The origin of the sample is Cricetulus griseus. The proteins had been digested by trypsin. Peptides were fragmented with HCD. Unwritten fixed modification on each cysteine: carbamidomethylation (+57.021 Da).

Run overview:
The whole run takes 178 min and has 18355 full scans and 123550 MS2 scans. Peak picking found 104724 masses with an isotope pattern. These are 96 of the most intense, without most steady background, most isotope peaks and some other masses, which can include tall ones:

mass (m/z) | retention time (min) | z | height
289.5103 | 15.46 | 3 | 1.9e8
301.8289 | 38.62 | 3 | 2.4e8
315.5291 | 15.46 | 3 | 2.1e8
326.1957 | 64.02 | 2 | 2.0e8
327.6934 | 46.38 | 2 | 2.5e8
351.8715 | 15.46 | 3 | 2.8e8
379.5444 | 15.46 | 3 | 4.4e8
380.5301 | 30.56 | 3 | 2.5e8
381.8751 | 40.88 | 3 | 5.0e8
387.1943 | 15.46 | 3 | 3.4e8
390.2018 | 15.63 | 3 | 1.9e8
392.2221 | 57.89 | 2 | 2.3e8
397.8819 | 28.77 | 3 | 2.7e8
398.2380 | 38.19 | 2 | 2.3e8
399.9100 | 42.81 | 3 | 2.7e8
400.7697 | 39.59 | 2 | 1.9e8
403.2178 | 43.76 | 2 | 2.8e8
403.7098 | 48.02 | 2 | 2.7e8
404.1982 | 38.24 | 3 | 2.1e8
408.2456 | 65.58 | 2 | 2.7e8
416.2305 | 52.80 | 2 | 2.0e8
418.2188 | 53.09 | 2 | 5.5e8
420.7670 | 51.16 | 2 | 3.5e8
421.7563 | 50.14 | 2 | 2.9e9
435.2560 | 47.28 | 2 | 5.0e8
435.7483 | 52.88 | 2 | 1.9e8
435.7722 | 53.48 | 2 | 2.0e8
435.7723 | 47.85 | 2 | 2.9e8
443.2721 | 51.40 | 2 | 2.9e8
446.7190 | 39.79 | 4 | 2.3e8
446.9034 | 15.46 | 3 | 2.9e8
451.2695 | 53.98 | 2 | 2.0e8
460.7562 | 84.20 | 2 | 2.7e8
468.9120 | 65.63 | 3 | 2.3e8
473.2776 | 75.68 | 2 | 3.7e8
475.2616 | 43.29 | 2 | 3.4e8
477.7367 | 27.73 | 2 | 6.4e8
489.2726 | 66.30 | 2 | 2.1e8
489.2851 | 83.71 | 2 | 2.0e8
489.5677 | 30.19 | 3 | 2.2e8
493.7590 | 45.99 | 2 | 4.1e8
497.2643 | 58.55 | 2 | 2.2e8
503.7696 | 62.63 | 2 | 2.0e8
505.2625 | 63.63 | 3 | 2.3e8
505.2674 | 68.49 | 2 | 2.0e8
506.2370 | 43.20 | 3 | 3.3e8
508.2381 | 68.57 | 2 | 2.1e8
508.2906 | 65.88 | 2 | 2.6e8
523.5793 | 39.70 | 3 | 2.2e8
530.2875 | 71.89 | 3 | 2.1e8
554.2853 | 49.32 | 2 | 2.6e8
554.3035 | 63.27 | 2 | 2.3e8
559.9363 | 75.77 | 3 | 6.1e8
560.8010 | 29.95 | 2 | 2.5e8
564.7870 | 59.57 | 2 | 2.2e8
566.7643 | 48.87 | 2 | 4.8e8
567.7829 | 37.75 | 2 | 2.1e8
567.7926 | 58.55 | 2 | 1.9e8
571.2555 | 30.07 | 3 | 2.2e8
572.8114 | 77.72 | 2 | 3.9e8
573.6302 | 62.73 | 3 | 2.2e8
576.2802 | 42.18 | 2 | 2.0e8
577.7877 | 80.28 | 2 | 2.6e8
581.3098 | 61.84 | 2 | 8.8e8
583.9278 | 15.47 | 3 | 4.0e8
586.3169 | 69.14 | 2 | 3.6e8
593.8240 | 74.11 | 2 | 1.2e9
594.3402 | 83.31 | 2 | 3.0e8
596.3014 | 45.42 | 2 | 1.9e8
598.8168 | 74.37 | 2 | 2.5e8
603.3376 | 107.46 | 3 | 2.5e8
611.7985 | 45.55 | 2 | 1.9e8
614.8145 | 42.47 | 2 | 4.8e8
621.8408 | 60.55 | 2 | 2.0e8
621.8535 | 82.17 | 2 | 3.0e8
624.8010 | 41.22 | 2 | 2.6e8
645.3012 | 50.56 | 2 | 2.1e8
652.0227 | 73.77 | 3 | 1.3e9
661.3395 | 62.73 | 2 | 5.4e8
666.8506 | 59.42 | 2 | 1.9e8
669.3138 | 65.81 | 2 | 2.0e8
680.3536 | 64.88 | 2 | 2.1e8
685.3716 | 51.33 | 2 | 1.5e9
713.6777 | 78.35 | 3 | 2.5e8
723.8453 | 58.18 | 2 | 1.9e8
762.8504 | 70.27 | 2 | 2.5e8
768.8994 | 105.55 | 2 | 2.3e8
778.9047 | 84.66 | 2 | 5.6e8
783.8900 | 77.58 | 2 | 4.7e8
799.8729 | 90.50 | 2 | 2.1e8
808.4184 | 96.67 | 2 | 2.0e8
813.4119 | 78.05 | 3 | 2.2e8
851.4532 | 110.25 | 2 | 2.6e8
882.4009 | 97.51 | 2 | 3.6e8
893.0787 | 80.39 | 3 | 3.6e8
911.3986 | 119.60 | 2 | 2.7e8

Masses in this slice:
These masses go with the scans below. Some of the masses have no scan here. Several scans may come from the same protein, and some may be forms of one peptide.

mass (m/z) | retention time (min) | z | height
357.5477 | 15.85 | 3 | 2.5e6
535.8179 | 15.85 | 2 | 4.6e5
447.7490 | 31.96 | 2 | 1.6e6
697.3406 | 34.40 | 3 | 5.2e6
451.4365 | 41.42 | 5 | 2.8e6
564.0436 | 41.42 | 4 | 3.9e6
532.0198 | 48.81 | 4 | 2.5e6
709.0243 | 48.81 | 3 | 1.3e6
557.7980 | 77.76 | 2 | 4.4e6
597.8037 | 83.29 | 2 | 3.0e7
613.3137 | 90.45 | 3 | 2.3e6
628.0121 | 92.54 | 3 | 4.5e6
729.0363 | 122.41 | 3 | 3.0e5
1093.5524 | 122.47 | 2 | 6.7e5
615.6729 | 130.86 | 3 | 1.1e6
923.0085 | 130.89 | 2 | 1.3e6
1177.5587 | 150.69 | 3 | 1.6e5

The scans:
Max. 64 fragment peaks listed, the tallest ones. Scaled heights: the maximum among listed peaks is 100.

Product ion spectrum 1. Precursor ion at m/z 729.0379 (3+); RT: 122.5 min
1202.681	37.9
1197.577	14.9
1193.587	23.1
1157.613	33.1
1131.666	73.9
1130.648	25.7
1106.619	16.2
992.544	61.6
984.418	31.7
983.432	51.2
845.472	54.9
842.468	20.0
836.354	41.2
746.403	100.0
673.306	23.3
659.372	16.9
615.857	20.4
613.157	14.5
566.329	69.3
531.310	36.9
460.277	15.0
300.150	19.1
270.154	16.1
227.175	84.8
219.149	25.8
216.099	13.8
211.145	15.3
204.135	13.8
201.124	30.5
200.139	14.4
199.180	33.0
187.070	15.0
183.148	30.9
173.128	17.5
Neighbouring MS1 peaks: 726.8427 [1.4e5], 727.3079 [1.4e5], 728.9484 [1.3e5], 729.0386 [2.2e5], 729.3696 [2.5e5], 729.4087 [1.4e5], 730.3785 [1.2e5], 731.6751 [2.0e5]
Candidate sequences:
* LGVENCYFPIFVSQAALEK [high]
Marked peaks: y(4) 460.28, y(5) 531.31, y(6) 659.37, y(7) 746.40, y(8) 845.47, y(9) 992.54, y(11) 1202.68, b(6) 673.31, b(7) 836.35, b(8) 983.43, internal PI-CO 183.15, internal PI 211.15, internal SQ 216.10

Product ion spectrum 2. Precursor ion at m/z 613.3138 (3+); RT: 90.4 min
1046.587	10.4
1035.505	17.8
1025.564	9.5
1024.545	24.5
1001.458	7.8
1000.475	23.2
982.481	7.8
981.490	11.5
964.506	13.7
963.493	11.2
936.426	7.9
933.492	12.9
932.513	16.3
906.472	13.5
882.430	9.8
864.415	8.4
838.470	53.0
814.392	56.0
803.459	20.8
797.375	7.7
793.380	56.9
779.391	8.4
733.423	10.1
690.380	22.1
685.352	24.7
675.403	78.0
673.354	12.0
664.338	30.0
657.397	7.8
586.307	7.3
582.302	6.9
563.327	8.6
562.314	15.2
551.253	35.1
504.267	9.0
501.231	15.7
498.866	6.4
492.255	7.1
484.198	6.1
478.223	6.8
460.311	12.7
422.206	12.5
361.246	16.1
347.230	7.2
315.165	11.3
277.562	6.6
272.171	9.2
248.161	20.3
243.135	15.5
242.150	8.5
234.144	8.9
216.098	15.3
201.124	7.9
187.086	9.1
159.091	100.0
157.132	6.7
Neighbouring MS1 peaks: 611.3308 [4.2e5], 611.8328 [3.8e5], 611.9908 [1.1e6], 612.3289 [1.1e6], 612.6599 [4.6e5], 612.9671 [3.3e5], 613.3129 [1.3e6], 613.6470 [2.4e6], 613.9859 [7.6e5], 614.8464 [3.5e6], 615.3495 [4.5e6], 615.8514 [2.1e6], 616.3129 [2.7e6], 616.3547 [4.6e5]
Candidate sequences:
* KEENLAEWYSQVITK [high]
Marked peaks: y(2) 248.16, y(3) 361.25, y(4) 460.31, y(6) 675.40, y(7) 838.47, y(8) 1024.55, b(4) 501.23, b(6) 685.35, b(7) 814.39, b(8) 1000.48, y(6)-H2O 657.40, y(8)-NH3 2+ 504.27, b(4)-NH3 484.20, b(7)-NH3 797.38, internal SQ 216.10, internal SQV 315.17, immonium W 159.09

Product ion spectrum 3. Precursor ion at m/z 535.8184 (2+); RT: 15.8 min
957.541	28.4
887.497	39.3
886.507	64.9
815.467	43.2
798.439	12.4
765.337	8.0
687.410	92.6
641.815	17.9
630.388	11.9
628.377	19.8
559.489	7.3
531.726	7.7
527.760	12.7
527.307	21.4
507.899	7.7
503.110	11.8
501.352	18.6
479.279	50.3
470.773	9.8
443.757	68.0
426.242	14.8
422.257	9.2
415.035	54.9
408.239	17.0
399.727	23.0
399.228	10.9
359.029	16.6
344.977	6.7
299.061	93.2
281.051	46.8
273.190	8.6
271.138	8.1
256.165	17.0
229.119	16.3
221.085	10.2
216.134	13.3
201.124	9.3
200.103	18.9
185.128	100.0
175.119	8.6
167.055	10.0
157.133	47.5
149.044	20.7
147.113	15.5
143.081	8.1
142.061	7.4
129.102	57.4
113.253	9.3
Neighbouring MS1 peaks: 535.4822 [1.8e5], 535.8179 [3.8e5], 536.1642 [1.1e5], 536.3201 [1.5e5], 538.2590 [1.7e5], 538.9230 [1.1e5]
Candidate sequences:
* IAAQGEVVRK [high]
Marked peaks: y(1) 147.11, y(4) 501.35, y(5) 630.39, y(6) 687.41, y(7) 815.47, y(7) 2+ 408.24, y(8) 886.51, y(8) 2+ 443.76, y(9) 957.54, y(9) 2+ 479.28, b(2) 185.13, b(3) 256.17, y(1)-H2O 129.10, y(7)-NH3 798.44, y(7)-H2O 2+ 399.23, y(7)-NH3 2+ 399.73, a(2) 157.13, precursor-NH3 2+ 527.31, internal AA 143.08, internal AQ 200.10, internal EV-CO 201.12, internal EV 229.12, internal AAQ 271.14

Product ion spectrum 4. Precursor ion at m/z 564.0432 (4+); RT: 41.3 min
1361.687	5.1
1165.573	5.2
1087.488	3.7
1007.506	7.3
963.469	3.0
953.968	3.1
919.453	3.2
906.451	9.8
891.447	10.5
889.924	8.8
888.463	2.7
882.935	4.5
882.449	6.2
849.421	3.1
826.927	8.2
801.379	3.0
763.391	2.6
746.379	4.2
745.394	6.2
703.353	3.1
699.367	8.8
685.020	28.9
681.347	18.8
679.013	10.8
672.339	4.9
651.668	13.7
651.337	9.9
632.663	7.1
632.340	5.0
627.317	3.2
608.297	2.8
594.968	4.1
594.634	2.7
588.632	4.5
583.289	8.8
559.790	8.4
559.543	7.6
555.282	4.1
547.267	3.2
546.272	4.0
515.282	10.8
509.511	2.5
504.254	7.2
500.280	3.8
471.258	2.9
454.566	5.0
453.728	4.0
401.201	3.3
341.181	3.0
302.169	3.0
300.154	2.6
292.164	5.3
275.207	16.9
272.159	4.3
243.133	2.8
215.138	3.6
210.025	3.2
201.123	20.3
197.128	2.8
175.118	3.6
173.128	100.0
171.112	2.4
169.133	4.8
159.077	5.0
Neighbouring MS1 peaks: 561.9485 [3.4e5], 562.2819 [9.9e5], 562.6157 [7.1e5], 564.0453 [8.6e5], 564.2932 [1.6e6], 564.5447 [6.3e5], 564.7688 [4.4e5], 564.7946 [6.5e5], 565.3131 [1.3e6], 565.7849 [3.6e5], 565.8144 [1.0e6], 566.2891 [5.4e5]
Candidate sequences:
* SLTGIEYKPVSATGSEDKDKK [high]
Marked peaks: y(2) 275.21, y(7) 849.42, y(8) 906.45, y(8) 2+ 453.73, y(9) 1007.51, y(9) 2+ 504.25, y(11) 1165.57, y(11) 2+ 583.29, y(13) 1361.69, y(13) 2+ 681.35, y(13) 3+ 454.57, y(14) 2+ 745.39, y(15) 2+ 826.93, y(16) 2+ 891.45, y(16) 3+ 594.63, y(18) 3+ 651.34, y(19) 3+ 685.02, b(2) 201.12, b(3) 302.17, b(15) 2+ 746.38, y(13)-H2O 2+ 672.34, y(16)-H2O 2+ 882.45, y(16)-NH3 2+ 882.94, b(4)-H2O 341.18, a(2) 173.13, precursor-H2O 4+ 559.54, precursor-NH3 4+ 559.79, internal TG 159.08, internal PV-CO 169.13, internal GI 171.11, internal PV 197.13, internal LT 215.14, internal IE 243.13, internal LTG 272.16, internal YK 292.16, internal GIE 300.15, internal TGIE 401.20, y(16) 3+ 13C 594.97, y(18) 3+ 13C 651.67

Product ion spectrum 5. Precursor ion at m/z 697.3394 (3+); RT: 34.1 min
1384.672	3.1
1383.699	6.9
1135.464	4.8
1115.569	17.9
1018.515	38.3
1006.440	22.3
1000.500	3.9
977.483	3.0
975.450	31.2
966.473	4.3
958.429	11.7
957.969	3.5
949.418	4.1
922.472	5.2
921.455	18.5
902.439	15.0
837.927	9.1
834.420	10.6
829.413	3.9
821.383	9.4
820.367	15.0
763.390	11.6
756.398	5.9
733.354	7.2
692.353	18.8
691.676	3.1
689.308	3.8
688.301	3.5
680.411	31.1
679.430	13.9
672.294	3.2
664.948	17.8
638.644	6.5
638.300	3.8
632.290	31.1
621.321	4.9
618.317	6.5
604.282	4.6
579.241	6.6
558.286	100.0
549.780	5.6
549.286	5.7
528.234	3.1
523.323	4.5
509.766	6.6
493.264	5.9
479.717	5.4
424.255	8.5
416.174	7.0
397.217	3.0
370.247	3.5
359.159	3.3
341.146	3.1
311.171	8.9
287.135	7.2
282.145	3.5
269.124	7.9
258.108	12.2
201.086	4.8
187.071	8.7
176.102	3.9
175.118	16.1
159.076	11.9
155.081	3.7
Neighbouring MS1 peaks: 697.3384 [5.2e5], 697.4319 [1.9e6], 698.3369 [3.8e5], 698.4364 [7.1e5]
Candidate sequences:
* TGQEYKPGNPPSAAAQSASTK [high]
Marked peaks: y(5) 493.26, y(6) 621.32, y(7) 692.35, y(8) 763.39, y(9) 834.42, y(10) 921.46, y(11) 1018.52, y(11) 2+ 509.77, y(12) 1115.57, y(12) 2+ 558.29, y(15) 1383.70, y(16) 2+ 756.40, y(17) 2+ 837.93, y(18) 2+ 902.44, y(19) 2+ 966.47, b(2) 159.08, b(3) 287.14, b(4) 416.17, b(5) 579.24, b(9) 975.45, y(6)-NH3 604.28, y(11)-H2O 1000.50, y(12)-H2O 2+ 549.29, y(12)-NH3 2+ 549.78, y(17)-NH3 2+ 829.41, y(19)-NH3 2+ 957.97, b(3)-H2O 269.12, b(9)-NH3 958.43, b(9)-NH3 2+ 479.72, b(10)-NH3 2+ 528.23, precursor-NH3 3+ 691.68, internal PG 155.08, internal PPS 282.15, internal KPGN 397.22
Probable second peptide in the scan: ADAEGESDLENSR (2+, m/z 696.80): y(1) 175.12, b(2) 187.07, b(3) 258.11, y(5) 618.32, y(8) 949.42, y(9) 1006.44

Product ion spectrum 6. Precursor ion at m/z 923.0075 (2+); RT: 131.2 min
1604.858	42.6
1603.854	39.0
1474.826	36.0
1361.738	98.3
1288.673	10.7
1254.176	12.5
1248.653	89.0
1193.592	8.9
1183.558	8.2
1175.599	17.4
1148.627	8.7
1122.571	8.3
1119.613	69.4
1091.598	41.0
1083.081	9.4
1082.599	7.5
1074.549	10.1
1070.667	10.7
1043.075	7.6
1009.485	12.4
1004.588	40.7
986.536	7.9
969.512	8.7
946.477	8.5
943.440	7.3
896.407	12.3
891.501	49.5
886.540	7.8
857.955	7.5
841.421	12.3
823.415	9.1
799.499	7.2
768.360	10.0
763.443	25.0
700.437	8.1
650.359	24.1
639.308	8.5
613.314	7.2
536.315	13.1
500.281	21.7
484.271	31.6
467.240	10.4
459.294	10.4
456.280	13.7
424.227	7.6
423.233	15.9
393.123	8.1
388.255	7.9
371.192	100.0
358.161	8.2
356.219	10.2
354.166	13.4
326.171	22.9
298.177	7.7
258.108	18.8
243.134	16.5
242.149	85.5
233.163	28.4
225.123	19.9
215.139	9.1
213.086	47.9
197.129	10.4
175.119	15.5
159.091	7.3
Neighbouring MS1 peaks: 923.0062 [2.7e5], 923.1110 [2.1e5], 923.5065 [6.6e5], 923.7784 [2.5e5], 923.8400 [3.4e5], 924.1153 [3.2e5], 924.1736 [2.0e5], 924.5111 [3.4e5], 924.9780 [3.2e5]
Candidate sequences:
* LQEILEDIQLNLFTR [high]
Marked peaks: y(1) 175.12, y(3) 423.23, y(4) 536.32, y(5) 650.36, y(6) 763.44, y(7) 891.50, y(8) 1004.59, y(9) 1119.61, y(10) 1248.65, y(11) 1361.74, y(12) 1474.83, y(13) 1603.85, b(2) 242.15, b(3) 371.19, b(4) 484.27, b(7) 841.42, y(14)-NH3 2+ 857.96, b(2)-NH3 225.12, b(3)-NH3 354.17, b(7)-H2O 823.42, a(4) 456.28, internal EI-CO 215.14, internal EI 243.13, internal QE 258.11, internal EIL 356.22, internal LED 358.16, y(13) 13C 1604.86

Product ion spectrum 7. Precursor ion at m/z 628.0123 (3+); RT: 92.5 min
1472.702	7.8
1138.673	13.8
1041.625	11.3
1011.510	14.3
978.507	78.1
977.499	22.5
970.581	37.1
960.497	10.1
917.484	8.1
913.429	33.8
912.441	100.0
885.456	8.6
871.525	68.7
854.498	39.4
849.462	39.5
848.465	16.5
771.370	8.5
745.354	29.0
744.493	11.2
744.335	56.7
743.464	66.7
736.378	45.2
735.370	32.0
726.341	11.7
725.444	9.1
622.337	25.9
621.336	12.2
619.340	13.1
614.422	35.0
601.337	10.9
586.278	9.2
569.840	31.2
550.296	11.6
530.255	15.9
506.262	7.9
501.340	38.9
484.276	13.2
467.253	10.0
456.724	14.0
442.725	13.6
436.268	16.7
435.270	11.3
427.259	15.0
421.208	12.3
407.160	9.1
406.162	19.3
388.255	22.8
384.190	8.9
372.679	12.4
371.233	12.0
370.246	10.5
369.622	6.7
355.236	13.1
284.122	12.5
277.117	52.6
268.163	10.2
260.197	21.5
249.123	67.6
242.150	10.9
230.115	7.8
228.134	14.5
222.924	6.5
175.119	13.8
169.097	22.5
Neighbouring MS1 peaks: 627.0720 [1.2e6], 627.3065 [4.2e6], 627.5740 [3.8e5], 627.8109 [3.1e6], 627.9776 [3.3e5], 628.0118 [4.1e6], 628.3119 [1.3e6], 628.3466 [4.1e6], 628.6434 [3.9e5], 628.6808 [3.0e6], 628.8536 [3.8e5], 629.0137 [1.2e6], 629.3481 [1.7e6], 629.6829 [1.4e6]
Candidate sequences:
* ASKDQVDPAVQELLQLK [high]
Marked peaks: y(2) 260.20, y(3) 388.26, y(4) 501.34, y(5) 614.42, y(6) 743.46, y(7) 871.53, y(7) 2+ 436.27, y(8) 970.58, y(9) 1041.63, y(10) 1138.67, y(10) 2+ 569.84, b(5) 530.26, b(7) 2+ 372.68, b(8) 2+ 421.21, b(9) 912.44, b(9) 2+ 456.72, b(10) 1011.51, b(10) 2+ 506.26, y(3)-H2O 370.25, y(3)-NH3 371.23, y(6)-H2O 725.44, y(7)-NH3 854.50, y(7)-H2O 2+ 427.26, b(4)-H2O 384.19, b(7)-H2O 726.34, precursor-NH3 3+ 622.34, internal PA 169.10, internal QV 228.13, internal LQ 242.15, internal PAV 268.16, internal DPA 284.12, internal LLQ 355.24, internal QELL 484.28
Probable second peptide in the scan: FEELNADLFR (2+, m/z 627.31): y(1) 175.12, b(2) 277.12, b(3) 406.16, y(3) 435.27, y(4) 550.30, y(5) 621.34, y(7) 848.47, y(8) 977.50

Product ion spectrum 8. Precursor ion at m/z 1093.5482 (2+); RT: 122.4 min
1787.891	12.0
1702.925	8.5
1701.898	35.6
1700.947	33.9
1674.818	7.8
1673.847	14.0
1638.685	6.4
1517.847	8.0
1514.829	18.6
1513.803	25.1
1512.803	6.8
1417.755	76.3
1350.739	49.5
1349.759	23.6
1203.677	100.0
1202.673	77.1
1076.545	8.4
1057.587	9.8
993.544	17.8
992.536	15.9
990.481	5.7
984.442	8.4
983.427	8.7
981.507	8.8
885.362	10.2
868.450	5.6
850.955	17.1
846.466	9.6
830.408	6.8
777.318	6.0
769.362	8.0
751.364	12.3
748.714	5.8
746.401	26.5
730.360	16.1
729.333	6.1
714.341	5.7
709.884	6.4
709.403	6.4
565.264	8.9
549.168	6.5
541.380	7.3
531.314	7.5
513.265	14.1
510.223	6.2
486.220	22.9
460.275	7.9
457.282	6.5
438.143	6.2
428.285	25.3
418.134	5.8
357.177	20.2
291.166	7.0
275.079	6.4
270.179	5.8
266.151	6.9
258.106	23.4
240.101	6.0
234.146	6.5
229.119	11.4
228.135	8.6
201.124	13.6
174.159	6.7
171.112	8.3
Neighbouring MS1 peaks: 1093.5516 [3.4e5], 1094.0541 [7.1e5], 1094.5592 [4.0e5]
Compared with scan 1, this peptide measures about 0.99 Da heavier. Recurring here: that scan's b(8), y(4) and y(5). Shifted by that mass: that scan's y(8) to 846.47, y(9) to 993.54, y(11) to 1203.68.
Candidate sequences:
* LGVENCYFPIFVSQ[Deamidated]AALEK [low]
Marked peaks: y(4) 460.28, y(5) 531.31, y(8) 846.47, y(9) 993.54, y(11) 1203.68, y(12) 1350.74, y(13) 1513.80, y(14) 1673.85, y(15) 1787.89, b(2) 171.11, b(3) 270.18, b(5) 513.27, b(8) 983.43, y(7)-NH3 730.36, internal NCY 438.14, internal PIFV 457.28

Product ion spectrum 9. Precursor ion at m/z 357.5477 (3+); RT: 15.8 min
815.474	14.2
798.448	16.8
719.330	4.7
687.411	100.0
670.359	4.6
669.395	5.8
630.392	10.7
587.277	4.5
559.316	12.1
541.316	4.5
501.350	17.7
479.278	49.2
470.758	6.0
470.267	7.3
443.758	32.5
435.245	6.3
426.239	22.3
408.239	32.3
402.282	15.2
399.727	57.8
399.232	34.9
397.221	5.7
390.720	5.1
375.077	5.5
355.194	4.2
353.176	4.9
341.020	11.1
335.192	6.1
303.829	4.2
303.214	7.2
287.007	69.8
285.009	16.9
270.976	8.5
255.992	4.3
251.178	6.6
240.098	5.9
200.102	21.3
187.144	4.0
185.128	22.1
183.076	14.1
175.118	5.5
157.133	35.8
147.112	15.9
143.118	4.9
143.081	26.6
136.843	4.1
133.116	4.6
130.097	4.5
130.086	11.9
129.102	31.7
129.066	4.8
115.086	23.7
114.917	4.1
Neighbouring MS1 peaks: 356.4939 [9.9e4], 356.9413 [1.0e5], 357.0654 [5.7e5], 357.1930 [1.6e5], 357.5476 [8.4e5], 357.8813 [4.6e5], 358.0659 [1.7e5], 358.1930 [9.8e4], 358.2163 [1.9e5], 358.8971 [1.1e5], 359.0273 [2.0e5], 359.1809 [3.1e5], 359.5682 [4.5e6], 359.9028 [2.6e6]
Same neutral mass as scan 3, at another charge and at about the same time. Recurring here: that scan's y(1), y(4), y(5), y(6), y(7), y(7) 2+, y(8) 2+ and y(9) 2+.
Candidate sequences:
* IAAQGEVVRK [high]
Marked peaks: y(1) 147.11, y(2) 303.21, y(3) 402.28, y(4) 501.35, y(4) 2+ 251.18, y(5) 630.39, y(6) 687.41, y(7) 815.47, y(7) 2+ 408.24, y(8) 2+ 443.76, y(9) 2+ 479.28, b(2) 185.13, y(1)-H2O 129.10, y(1)-NH3 130.09, y(6)-H2O 669.40, y(7)-NH3 798.45, y(7)-H2O 2+ 399.23, y(7)-NH3 2+ 399.73, y(8)-NH3 2+ 435.25, y(9)-H2O 2+ 470.27, y(9)-NH3 2+ 470.76, a(2) 157.13, internal AA-CO 115.09, internal AA 143.08, internal AQ 200.10

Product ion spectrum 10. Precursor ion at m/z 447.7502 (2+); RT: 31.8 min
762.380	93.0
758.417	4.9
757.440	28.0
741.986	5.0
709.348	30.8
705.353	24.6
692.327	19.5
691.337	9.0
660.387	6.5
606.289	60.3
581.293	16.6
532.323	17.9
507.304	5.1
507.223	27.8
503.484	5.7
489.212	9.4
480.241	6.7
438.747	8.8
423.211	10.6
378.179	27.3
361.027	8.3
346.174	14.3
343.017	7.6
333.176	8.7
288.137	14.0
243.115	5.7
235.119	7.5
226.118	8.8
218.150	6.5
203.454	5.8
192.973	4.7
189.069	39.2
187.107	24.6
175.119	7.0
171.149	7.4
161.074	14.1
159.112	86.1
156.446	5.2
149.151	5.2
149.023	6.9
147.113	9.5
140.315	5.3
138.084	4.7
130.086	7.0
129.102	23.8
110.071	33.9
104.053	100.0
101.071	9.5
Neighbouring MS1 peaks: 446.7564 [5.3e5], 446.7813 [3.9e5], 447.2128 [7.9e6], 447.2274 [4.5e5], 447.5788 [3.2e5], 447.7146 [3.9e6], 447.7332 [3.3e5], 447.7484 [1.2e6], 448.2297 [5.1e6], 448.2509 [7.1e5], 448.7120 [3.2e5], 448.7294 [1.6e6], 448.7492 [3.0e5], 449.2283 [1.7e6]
Candidate sequences:
* HPQPFLR [medium]
Marked peaks: y(1) 175.12, y(4) 532.32, y(5) 660.39, y(6) 757.44, b(2) 235.12, precursor-H2O 2+ 438.75, immonium Q 101.07, immonium H 110.07
Probable second peptide in the scan: MGVVECAK (2+, m/z 447.21): y(1) 147.11, b(2) 189.07, y(2) 218.15, b(3) 288.14, y(3) 378.18, y(4) 507.22, y(5) 606.29, y(7) 762.38

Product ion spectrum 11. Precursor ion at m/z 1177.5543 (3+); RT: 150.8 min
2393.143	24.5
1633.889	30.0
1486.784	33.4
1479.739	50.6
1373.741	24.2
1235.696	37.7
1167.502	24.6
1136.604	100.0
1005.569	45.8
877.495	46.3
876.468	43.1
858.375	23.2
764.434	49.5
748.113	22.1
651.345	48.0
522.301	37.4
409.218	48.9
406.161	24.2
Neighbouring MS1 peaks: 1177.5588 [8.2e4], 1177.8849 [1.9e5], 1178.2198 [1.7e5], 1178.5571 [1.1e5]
Candidate sequences:
* EFLWQEGHSAFATFEEAADEVMQILELYAR [fairly high]
Marked peaks: y(3) 409.22, y(4) 522.30, y(5) 651.35, y(6) 764.43, y(8) 1005.57, y(9) 1136.60, y(10) 1235.70, y(12) 1479.74, b(10)-H2O 1167.50, internal FEE 406.16

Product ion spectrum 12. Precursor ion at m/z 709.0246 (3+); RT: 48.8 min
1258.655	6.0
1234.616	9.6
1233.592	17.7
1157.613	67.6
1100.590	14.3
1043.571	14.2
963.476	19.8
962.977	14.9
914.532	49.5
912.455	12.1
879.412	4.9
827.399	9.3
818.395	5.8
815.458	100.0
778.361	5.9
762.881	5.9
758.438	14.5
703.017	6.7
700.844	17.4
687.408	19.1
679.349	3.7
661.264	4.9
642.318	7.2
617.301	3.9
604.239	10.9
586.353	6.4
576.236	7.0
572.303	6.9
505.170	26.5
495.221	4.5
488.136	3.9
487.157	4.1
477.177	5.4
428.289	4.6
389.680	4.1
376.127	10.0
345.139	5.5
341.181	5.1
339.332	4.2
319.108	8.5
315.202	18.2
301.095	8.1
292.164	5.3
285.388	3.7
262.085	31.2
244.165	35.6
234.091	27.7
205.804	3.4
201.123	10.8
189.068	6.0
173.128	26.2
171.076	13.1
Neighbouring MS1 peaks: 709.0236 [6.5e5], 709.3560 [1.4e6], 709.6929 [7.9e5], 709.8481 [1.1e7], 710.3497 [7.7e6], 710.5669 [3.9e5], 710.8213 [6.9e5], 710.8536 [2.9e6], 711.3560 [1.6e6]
Relative to scan 4, the neutral mass is about 128.09 Da lighter. The peaks in common include that scan's b(2). Shifted by that mass, divided by the ion's charge: scan 4's y(8) to 778.36 (y(7) here), y(8) 2+ to 389.68 (y(7) 2+ here), y(9) to 879.41 (y(8) here), y(13) to 1233.59 (y(12) here), y(13) 2+ to 617.30 (y(12) 2+ here).
Candidate sequences:
* SLTGIEYKPVSATGSEDKDK [fairly high]
Marked peaks: y(7) 778.36, y(7) 2+ 389.68, y(8) 879.41, y(12) 1233.59, y(12) 2+ 617.30, y(14) 2+ 762.88, y(15) 2+ 827.40, y(17) 2+ 912.46, y(18) 2+ 962.98, y(18) 3+ 642.32, b(2) 201.12, y(15)-H2O 2+ 818.40, b(4)-H2O 341.18, b(11)-H2O 1157.61, a(2) 173.13, precursor-H2O 3+ 703.02, y(18) 2+ 13C 963.48
Probable second peptide in the scan: CTGGEVGATSALAPK (2+, m/z 709.85): y(2) 244.17, b(2) 262.09, y(3) 315.20, b(3) 319.11, b(4) 376.13, y(4) 428.29, b(5) 505.17, y(6) 586.35, b(6) 604.24, b(7) 661.26, y(8) 758.44, y(9) 815.46, y(10) 914.53, y(11) 1043.57, y(12) 1100.59, y(14) 1258.66

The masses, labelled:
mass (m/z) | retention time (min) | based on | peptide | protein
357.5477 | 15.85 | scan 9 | IAAQGEVVRK | EPRS1
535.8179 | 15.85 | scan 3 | IAAQGEVVRK | EPRS1
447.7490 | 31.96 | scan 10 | HPQPFLR (uncertain) | EPRS1, if the peptide is right
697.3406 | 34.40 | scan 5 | TGQEYKPGNPPSAAAQSASTK | EPRS1
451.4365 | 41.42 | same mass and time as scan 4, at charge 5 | SLTGIEYKPVSATGSEDKDKK | EPRS1
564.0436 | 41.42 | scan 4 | SLTGIEYKPVSATGSEDKDKK | EPRS1
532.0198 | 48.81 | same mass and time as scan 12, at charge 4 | SLTGIEYKPVSATGSEDKDK | EPRS1
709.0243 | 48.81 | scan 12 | SLTGIEYKPVSATGSEDKDK | EPRS1
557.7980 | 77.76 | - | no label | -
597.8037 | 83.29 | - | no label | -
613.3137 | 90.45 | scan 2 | KEENLAEWYSQVITK | EPRS1
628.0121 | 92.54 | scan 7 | ASKDQVDPAVQELLQLK | EPRS1
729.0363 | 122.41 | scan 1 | LGVENCYFPIFVSQAALEK | EPRS1
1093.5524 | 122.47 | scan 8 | LGVENCYFPIFVSQ[Deamidated]AALEK (uncertain) | EPRS1, if the peptide is right
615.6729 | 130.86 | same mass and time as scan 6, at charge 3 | LQEILEDIQLNLFTR | EPRS1
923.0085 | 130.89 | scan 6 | LQEILEDIQLNLFTR | EPRS1
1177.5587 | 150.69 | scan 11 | EFLWQEGHSAFATFEEAADEVMQILELYAR | EPRS1

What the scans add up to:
- Scans 1, 2, 3, 4, 5, 6, 7, 9, 11 and 12: 9 peptides of Bifunctional glutamate/proline--tRNA ligase (EPRS1, Q7SIA2). These scans cover residues 794-814, 829-838, 922-938, 943-963, 1019-1033, 1070-1088, 1165-1194 and 1400-1414 of its 1511 residues. Scans 8 and 10 may belong here too.